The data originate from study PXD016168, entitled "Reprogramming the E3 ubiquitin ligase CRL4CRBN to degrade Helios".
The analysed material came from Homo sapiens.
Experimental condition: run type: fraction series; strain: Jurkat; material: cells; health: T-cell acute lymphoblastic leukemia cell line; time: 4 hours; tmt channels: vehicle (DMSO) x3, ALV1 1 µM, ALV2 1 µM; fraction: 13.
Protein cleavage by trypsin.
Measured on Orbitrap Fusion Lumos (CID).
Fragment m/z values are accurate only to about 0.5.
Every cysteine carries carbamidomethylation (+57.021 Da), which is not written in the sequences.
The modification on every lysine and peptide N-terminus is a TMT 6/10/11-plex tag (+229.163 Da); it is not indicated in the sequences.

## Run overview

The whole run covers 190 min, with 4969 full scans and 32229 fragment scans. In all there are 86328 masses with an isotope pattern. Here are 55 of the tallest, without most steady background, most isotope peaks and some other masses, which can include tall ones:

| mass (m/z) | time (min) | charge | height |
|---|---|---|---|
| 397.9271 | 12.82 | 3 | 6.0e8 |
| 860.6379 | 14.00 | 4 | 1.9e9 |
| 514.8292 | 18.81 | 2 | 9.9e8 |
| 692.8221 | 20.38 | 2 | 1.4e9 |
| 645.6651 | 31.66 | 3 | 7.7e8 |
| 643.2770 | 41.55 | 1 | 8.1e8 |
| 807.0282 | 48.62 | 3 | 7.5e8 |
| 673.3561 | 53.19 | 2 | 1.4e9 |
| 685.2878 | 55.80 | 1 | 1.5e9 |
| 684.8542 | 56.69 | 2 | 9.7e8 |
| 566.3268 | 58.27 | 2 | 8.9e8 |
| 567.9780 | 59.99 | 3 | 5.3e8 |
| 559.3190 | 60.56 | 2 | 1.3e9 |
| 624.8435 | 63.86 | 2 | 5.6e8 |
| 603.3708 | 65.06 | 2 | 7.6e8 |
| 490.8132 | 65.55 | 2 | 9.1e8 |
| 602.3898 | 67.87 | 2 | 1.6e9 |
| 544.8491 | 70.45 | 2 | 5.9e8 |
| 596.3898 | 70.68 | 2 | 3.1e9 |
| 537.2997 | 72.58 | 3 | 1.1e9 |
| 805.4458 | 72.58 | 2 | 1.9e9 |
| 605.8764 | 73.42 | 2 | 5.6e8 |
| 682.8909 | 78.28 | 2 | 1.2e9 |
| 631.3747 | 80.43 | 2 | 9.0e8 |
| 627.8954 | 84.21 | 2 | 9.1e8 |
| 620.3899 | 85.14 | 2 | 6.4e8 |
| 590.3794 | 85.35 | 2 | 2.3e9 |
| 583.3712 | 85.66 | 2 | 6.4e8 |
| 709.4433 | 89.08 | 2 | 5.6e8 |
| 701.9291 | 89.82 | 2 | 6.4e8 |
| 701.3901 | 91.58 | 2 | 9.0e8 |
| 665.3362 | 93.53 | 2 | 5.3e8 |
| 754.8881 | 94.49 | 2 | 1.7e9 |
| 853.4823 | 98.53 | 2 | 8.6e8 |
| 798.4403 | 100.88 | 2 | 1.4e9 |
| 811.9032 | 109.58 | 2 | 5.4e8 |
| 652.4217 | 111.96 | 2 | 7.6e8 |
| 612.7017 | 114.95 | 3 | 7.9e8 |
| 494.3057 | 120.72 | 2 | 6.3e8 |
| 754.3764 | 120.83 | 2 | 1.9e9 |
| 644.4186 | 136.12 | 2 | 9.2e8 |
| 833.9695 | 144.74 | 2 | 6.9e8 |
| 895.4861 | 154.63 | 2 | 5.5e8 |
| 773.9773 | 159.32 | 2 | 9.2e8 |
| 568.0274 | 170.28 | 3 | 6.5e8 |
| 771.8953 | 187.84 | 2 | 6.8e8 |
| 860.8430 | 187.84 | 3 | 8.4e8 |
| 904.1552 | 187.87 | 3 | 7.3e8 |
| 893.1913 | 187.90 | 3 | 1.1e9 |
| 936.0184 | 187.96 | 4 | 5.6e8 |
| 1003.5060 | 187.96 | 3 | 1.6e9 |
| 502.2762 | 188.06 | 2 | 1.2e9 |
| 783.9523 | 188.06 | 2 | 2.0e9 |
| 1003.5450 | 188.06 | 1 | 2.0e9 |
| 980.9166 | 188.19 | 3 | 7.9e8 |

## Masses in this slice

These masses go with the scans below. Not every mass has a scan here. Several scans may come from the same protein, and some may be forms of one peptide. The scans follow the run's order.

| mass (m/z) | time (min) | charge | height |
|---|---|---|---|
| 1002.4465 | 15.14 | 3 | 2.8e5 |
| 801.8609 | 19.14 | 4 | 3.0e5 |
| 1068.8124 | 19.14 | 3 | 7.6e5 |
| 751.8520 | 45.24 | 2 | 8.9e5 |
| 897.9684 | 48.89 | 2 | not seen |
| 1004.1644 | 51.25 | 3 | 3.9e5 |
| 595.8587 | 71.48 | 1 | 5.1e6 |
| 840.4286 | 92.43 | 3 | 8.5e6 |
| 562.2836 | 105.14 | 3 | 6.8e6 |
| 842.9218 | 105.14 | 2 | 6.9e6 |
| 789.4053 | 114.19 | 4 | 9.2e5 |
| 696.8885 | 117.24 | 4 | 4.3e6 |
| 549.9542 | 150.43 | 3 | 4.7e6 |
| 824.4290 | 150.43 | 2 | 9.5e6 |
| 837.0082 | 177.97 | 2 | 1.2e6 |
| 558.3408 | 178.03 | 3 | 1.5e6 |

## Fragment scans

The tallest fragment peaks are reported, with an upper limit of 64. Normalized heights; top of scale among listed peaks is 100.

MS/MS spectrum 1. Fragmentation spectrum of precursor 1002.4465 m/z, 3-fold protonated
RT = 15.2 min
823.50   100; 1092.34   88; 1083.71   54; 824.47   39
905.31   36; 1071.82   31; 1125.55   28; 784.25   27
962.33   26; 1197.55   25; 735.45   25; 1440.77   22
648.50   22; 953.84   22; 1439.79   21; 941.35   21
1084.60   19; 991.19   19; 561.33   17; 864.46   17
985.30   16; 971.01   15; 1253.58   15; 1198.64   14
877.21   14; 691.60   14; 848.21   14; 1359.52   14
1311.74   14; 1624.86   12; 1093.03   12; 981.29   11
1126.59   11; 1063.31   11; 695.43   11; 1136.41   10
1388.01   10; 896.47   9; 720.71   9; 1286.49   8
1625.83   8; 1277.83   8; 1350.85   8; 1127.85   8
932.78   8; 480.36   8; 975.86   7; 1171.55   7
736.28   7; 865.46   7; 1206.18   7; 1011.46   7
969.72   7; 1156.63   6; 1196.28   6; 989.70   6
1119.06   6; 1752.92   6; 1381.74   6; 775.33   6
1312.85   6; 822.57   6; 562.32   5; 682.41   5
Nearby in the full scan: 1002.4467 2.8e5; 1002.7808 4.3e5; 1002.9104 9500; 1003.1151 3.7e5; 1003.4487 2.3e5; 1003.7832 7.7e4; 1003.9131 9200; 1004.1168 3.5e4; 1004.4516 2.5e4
Possible sequences:
1. SYSQQPYNNQGQQQNM(ox)ESSGSQGGR | 99%
Source protein: TATA-binding protein-associated factor 2N (TAF15, Q92804)
Fragment annotation: 480.36 b2, 561.33 y6, 562.32 y6 13C, 648.50 y7, 682.41 y13-H2O++, 691.60 y13++, 695.43 b4, 735.45 y8, 736.28 y8 13C, 784.25 y15++, 823.50 b5, 824.47 b5 13C, 848.21 y16++, 864.46 y9, 865.46 y9 13C, 877.21 b13++, 905.31 y17++, 941.35 b14++, 962.33 y18++, 1011.46 y10, 1071.82 b16++, 1083.71 b7, 1084.60 b7 13C, 1092.34 y20++, 1125.55 y11, 1126.59 y11 13C, 1136.41 b17++, 1197.55 b8, 1198.64 b8 13C, 1253.58 y12, 1311.74 b9, 1312.85 b9 13C, 1359.52 b22++, 1381.74 y13, 1388.01 b23++, 1439.79 b10, 1440.77 b10 13C, 1624.86 b12, 1625.83 b12 13C, 1752.92 b13

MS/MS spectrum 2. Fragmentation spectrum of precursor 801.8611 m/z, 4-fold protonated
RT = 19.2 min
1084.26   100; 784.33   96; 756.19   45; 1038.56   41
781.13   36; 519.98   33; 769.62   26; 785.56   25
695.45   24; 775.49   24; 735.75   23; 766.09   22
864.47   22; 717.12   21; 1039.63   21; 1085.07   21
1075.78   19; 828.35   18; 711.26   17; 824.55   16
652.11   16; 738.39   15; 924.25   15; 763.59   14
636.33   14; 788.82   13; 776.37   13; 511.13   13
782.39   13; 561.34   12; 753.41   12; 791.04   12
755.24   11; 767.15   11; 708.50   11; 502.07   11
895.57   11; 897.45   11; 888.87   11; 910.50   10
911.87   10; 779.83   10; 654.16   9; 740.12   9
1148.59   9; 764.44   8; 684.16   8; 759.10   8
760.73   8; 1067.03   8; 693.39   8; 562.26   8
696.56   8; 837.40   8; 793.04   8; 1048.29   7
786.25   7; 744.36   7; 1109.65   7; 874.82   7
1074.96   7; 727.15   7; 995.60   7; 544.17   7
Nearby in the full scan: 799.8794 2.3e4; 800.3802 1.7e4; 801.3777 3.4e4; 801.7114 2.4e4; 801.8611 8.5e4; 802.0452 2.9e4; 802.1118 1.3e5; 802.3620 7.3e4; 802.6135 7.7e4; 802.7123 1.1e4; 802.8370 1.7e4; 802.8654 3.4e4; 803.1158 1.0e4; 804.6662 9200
Possible sequences:
1. QSSYSQQPYNNQGQQQNMESSGSQGGR | 90%
Source protein: TATA-binding protein-associated factor 2N (TAF15, Q92804)
Fragment annotation: 519.98 b7++, 561.34 y6, 695.45 b4, 696.56 b4 13C, 782.39 b5, 864.47 y9, 910.50 b6, 995.60 y10, 1038.56 b7, 1039.63 b7 13C, 1074.96 y20-H2O++, 1084.26 y20++, 1109.65 y11

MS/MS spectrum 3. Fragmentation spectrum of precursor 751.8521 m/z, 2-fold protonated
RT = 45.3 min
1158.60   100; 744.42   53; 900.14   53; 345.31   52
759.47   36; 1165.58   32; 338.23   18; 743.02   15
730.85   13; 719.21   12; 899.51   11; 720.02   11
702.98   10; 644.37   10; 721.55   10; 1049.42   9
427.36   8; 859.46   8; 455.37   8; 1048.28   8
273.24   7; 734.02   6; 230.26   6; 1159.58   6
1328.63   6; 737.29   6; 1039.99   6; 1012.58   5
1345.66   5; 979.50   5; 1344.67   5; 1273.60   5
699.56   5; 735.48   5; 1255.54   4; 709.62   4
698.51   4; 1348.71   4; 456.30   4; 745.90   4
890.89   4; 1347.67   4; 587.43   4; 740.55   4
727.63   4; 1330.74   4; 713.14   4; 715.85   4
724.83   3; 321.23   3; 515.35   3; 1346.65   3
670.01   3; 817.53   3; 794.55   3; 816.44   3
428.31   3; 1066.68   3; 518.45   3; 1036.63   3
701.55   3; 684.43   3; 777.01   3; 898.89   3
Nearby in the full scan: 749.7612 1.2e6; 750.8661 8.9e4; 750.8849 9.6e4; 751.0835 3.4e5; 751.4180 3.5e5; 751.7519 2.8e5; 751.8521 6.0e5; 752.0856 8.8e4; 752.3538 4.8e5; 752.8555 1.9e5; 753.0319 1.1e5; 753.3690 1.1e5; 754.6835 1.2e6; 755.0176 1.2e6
Possible sequences:
1. N(deam)GLEDGYGEYR | 99%
Source protein: Alsin (ALS2, Q96Q42)
Fragment annotation: 321.23 y2-NH3, 338.23 y2, 345.31 b1, 515.35 b3, 644.37 b4, 743.02 p-H2O++, 744.42 y6, 759.47 b5, 816.44 b6, 859.46 y7, 979.50 b7, 1036.63 b8, 1158.60 y10, 1159.58 y10 13C, 1165.58 b9, 1328.63 b10

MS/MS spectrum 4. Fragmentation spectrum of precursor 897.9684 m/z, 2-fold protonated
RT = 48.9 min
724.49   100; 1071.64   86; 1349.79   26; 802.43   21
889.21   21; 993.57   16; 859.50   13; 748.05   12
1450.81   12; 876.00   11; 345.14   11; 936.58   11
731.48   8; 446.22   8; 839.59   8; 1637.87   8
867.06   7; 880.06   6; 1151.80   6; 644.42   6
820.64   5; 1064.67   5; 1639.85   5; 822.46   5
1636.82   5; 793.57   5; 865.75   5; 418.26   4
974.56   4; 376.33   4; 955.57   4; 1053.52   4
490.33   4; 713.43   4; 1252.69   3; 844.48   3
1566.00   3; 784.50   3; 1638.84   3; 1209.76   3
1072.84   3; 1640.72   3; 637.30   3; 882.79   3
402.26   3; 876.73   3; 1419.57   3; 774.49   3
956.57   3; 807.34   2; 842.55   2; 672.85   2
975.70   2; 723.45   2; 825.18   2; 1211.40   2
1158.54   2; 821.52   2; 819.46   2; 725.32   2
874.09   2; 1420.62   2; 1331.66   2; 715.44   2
Possible sequences:
1. DTPTSAGPN(deam)SFNK | 99%
Source protein: PEST proteolytic signal-containing nuclear protein (PCNP, Q8WW12)
Fragment annotation: 345.14 b1, 376.33 y1, 418.26 a2, 446.22 b2, 490.33 y2, 644.42 b4, 713.43 b5-H2O, 724.49 y4, 725.32 y4 13C, 731.48 b5, 774.49 a6, 784.50 b6-H2O, 802.43 b6, 822.46 y5-NH3, 839.59 y5, 859.50 b7, 889.21 p-H2O++, 936.58 y6, 956.57 b8, 993.57 y7, 1053.52 b9-H2O, 1064.67 y8, 1071.64 b9, 1151.80 y9, 1158.54 b10, 1252.69 y10, 1331.66 y11-H2O, 1349.79 y11, 1450.81 y12

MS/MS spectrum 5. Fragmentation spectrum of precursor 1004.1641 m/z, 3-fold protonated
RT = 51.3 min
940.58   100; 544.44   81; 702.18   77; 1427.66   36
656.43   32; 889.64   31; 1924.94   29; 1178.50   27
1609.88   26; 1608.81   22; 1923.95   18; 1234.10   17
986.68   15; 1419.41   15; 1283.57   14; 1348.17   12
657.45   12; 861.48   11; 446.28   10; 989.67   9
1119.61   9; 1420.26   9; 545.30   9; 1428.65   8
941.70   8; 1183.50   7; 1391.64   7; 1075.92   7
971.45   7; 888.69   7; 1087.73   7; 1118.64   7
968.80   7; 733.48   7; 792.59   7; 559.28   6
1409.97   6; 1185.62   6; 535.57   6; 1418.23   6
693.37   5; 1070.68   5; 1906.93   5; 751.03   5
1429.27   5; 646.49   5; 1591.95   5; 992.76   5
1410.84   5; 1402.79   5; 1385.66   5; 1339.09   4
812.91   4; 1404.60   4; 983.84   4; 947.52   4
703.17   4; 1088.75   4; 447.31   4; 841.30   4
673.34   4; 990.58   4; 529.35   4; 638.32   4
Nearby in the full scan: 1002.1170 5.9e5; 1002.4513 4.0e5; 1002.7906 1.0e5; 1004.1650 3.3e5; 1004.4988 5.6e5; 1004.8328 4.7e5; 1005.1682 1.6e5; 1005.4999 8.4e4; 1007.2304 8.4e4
Possible sequences:
1. SEVTSQSGLSNSSDSLDSSTRPPSVTR | 90%
Source protein: Disks large-associated protein 4 (DLGAP4, Q9Y2H0)
Fragment annotation: 446.28 b2, 447.31 b2 13C, 544.44 y10++, 559.28 y5, 638.32 y6-H2O, 646.49 b4, 656.43 y6, 657.45 y6 13C, 702.18 y13++, 733.48 b5, 861.48 b6, 1070.68 y10-NH3, 1087.73 y10, 1088.75 y10 13C, 1118.64 b9, 1178.50 b21++, 1185.62 y11-NH3, 1283.57 y25++, 1402.79 y13, 1608.81 b14, 1609.88 b14 13C, 1906.93 b17-NH3, 1923.95 b17

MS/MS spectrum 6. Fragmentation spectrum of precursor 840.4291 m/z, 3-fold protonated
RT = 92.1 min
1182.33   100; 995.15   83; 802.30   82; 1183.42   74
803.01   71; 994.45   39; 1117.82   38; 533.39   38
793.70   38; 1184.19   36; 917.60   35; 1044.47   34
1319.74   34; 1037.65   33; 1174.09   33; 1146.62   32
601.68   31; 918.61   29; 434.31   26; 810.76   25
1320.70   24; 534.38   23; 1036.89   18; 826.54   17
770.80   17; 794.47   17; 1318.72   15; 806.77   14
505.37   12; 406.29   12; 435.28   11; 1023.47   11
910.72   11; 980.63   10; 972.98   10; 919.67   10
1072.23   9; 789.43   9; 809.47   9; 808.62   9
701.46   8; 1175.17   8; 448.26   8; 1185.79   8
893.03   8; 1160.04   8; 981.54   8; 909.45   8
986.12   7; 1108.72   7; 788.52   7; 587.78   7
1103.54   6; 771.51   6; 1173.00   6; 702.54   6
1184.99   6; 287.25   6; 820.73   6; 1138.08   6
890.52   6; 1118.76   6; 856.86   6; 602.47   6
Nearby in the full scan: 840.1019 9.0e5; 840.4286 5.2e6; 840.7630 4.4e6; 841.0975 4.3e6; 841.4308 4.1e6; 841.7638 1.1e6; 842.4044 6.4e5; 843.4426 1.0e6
Possible sequences:
1. GFVPASEQRPLQATACECLR | 99%
Source protein: AP-5 complex subunit beta-1 (AP5B1, Q2VPB7)
Fragment annotation: 287.25 b1, 406.29 a2, 434.31 b2, 448.26 y3, 505.37 a3, 533.39 b3, 601.68 b9++, 701.46 b5, 770.80 b12++, 788.52 b6, 802.30 y13++, 808.62 y6, 856.86 b14++, 909.45 y7, 917.60 b7, 980.63 y8, 981.54 y8 13C, 994.45 y17++, 1036.89 b17++, 1173.00 b19++, 1318.72 y11

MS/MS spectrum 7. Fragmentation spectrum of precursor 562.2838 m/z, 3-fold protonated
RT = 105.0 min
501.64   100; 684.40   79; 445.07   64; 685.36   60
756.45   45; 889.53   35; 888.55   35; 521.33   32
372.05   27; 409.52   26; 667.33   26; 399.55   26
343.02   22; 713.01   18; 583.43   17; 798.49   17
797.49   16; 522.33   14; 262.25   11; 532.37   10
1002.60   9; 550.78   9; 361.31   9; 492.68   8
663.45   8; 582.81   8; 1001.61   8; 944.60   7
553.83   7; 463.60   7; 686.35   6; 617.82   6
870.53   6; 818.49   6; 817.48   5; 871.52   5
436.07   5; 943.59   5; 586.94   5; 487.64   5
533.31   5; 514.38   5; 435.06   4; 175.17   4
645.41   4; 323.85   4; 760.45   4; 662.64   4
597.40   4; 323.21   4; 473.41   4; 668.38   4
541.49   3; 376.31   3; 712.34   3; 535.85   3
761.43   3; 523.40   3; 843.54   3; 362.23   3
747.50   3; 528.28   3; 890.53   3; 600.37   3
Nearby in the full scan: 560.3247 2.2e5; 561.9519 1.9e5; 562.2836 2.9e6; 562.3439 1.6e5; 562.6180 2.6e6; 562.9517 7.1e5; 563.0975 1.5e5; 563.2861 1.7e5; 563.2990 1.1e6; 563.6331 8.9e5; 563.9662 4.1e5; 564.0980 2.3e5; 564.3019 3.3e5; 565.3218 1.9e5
Possible sequences:
1. CAALDGAIYCVSR | 99%
Source protein: Kelch repeat and BTB domain-containing protein 11 (KBTBD11, O94819)
Fragment annotation: 175.17 y1, 262.25 y2, 343.02 y5++, 361.31 y3, 399.55 y6++, 409.52 b6++, 445.07 b7++, 501.64 b8++, 514.38 b3-H2O, 521.33 y4, 522.33 y4 13C, 532.37 b3, 645.41 b4, 667.33 y5-NH3, 668.38 y5-NH3 13C, 684.40 y5, 760.45 b5, 797.49 y6, 817.48 b6, 870.53 b7-H2O, 888.55 b7, 1001.61 b8

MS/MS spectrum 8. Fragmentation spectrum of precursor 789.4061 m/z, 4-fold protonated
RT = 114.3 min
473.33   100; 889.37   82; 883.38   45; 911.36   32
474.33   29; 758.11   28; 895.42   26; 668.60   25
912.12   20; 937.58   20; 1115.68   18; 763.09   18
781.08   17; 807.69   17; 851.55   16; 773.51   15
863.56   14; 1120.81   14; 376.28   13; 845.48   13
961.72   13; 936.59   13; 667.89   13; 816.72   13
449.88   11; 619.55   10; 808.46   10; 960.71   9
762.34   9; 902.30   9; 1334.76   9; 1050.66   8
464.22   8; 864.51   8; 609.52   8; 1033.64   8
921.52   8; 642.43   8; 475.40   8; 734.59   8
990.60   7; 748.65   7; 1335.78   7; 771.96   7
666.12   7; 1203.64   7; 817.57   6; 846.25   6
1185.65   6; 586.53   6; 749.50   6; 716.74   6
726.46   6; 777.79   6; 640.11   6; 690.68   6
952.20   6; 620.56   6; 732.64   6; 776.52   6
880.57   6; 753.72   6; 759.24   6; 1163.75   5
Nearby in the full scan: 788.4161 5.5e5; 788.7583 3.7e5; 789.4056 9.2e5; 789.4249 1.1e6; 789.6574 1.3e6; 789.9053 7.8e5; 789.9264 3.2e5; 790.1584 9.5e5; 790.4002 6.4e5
Possible sequences:
1. TASISSSPSEGTPTVGSYGCTPQSLPK | 90%
Source protein: La-related protein 1 (LARP1, Q6PKG0)
Fragment annotation: 376.28 y1, 449.88 y6++, 473.33 y2, 474.33 y2 13C, 586.53 y3, 758.11 b14-H2O++, 762.34 y12++, 776.52 b6, 807.69 b15-H2O++, 816.72 b15++, 863.56 b7, 864.51 b7 13C, 880.57 y6-H2O, 911.36 y15++, 960.71 b8, 961.72 y16++, 1334.76 b12, 1335.78 b12 13C

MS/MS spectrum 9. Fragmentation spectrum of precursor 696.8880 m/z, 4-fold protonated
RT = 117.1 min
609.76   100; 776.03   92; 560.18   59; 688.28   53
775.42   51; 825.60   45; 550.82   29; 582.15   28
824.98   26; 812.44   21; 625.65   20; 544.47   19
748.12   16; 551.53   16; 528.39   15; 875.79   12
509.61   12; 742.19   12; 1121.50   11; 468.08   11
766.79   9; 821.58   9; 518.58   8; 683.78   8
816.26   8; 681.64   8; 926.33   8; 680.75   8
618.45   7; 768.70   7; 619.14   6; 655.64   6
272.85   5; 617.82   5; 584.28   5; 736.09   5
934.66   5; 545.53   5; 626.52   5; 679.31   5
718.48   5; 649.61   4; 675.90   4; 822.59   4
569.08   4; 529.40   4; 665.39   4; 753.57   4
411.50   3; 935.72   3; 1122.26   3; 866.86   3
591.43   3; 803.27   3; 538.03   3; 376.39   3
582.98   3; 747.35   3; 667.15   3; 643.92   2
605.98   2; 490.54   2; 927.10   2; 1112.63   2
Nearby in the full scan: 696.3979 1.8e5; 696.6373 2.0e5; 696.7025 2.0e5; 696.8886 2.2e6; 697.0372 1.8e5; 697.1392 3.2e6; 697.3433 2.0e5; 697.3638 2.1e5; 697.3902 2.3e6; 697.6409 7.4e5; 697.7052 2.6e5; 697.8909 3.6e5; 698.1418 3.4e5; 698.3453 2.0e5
Possible sequences:
1. NALPPVLTTVN(deam)GQSPPEHSAPAK | 90%
2. NALPPVLTTVNGQ(deam)SPPEHSAPAK | 5%
Source protein: La-related protein 1 (LARP1, Q6PKG0)
Fragment annotation for the leading candidate: 376.39 y1, 468.08 b7++, 518.58 b8++, 528.39 b3, 529.40 b3 13C, 544.47 y3, 545.53 y3 13C, 582.15 y9++, 625.65 b4 or y10++, 768.70 b13++, 775.42 y13++, 812.44 b14++, 821.58 b6, 824.98 y14++, 875.79 y15++, 926.33 y16++, 934.66 b7, 935.72 b7 13C, 1121.50 b20++

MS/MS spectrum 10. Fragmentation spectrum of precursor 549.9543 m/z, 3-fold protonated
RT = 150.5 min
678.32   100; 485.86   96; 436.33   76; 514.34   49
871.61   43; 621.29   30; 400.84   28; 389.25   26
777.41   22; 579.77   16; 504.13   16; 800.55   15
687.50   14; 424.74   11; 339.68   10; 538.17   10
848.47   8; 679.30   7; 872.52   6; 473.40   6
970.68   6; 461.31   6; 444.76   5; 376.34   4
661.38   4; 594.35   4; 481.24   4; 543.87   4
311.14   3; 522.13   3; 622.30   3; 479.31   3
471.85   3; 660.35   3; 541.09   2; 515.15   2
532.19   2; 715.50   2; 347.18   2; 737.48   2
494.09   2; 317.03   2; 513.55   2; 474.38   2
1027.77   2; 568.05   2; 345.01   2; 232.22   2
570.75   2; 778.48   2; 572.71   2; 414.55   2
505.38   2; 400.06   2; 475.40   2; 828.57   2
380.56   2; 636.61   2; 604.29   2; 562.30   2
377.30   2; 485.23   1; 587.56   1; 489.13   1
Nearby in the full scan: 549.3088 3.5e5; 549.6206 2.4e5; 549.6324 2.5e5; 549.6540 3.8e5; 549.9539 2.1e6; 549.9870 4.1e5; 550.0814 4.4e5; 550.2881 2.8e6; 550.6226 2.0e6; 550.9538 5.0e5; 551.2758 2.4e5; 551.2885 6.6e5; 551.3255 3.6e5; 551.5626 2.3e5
Possible sequences:
1. WGTLLAVGCNDGR | 99%
Source protein: Retinoblastoma-binding protein 5 (RBBP5, Q15291)
Fragment annotation: 339.68 y6++, 347.18 y3, 389.25 y7++, 400.84 b5++, 424.74 y8++, 436.33 b6++, 461.31 y4, 473.40 b2, 474.38 b2 13C, 481.24 y9++, 485.86 b7++, 514.34 b8++, 538.17 y10++, 579.77 y11-NH3++ or y11-H2O++, 594.35 b9++, 621.29 y5, 622.30 y5 13C, 660.35 y6-H2O, 678.32 y6, 679.30 y6 13C, 687.50 b4, 737.48 b12++, 777.41 y7, 778.48 y7 13C, 800.55 b5, 848.47 y8, 871.61 b6, 872.52 b6 13C, 970.68 b7

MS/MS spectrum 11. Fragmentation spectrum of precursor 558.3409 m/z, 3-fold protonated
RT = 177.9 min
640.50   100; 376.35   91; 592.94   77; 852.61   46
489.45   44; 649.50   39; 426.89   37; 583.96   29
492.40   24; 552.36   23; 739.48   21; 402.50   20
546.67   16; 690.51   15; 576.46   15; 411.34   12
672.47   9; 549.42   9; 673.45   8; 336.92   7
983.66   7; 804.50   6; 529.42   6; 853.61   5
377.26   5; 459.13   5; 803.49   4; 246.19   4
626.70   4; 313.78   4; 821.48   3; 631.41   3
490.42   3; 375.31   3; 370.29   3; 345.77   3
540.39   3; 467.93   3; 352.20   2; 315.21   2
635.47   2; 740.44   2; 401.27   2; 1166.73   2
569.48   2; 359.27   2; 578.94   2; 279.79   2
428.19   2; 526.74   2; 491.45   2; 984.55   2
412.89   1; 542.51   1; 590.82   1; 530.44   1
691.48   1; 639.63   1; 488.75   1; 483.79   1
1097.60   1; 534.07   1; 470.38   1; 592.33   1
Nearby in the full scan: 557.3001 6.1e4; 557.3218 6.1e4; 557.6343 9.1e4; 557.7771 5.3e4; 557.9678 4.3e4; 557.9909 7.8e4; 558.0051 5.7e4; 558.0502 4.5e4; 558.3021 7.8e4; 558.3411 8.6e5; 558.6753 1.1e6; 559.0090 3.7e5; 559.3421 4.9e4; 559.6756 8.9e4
Possible sequences:
1. AEVPLIMNSIK | 99%
Source protein: Protein N-terminal asparagine amidohydrolase (NTAN1, Q96AB6)
Fragment annotation: 345.77 y4++, 370.29 b5++, 376.35 y1, 377.26 y1 13C, 402.50 y5-H2O++, 411.34 y5++, 426.89 b6++, 467.93 y6++, 489.45 y2, 490.42 y2 13C, 492.40 b7++, 529.42 b3, 530.44 b3 13C, 540.39 b8-H2O++, 549.42 b8++, 552.36 p-H2O+++, 576.46 y3, 583.96 b9-H2O++, 592.94 b9++, 640.50 b10-H2O++, 649.50 b10++, 672.47 y4-H2O, 690.51 y4, 691.48 y4 13C, 739.48 b5, 740.44 b5 13C, 803.49 y5-H2O, 804.50 y5-NH3, 821.48 y5, 852.61 b6, 853.61 b6 13C, 983.66 b7, 984.55 b7 13C, 1166.73 b9-H2O

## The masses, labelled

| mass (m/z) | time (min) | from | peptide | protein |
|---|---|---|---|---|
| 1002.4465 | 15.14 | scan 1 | SYSQQPYNNQGQQQNM(ox)ESSGSQGGR | TAF15 |
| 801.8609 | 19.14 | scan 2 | QSSYSQQPYNNQGQQQNMESSGSQGGR | TAF15 |
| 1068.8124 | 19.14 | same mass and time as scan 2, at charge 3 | QSSYSQQPYNNQGQQQNMESSGSQGGR | TAF15 |
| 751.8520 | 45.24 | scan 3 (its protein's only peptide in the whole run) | N(deam)GLEDGYGEYR | ALS2 (rests on one peptide) |
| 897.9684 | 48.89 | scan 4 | DTPTSAGPN(deam)SFNK | PCNP |
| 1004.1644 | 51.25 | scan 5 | SEVTSQSGLSNSSDSLDSSTRPPSVTR | DLGAP4 |
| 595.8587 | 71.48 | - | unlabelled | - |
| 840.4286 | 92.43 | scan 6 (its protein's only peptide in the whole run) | GFVPASEQRPLQATACECLR | AP5B1 (rests on one peptide) |
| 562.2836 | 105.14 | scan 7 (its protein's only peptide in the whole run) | CAALDGAIYCVSR | KBTBD11 (rests on one peptide) |
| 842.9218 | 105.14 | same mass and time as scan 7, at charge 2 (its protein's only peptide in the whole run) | CAALDGAIYCVSR | KBTBD11 (rests on one peptide) |
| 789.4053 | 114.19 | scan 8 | TASISSSPSEGTPTVGSYGCTPQSLPK | LARP1 |
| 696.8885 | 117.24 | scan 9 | NALPPVLTTVN(deam)GQSPPEHSAPAK (site uncertain) | LARP1 |
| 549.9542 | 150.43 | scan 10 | WGTLLAVGCNDGR | RBBP5 |
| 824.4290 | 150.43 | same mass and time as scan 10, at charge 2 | WGTLLAVGCNDGR | RBBP5 |
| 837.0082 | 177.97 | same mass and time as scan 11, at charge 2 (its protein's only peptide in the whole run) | AEVPLIMNSIK | NTAN1 (rests on one peptide) |
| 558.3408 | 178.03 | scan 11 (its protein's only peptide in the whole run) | AEVPLIMNSIK | NTAN1 (rests on one peptide) |

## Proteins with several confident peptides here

- Scans 1 and 2: 2 peptides of TATA-binding protein-associated factor 2N (TAF15, Q92804). These scans cover residues 75-101 of its 592 residues.
- Scans 8 and 9: 2 peptides of La-related protein 1 (LARP1, Q6PKG0). These scans cover residues 130-152 and 845-871 of its 1096 residues.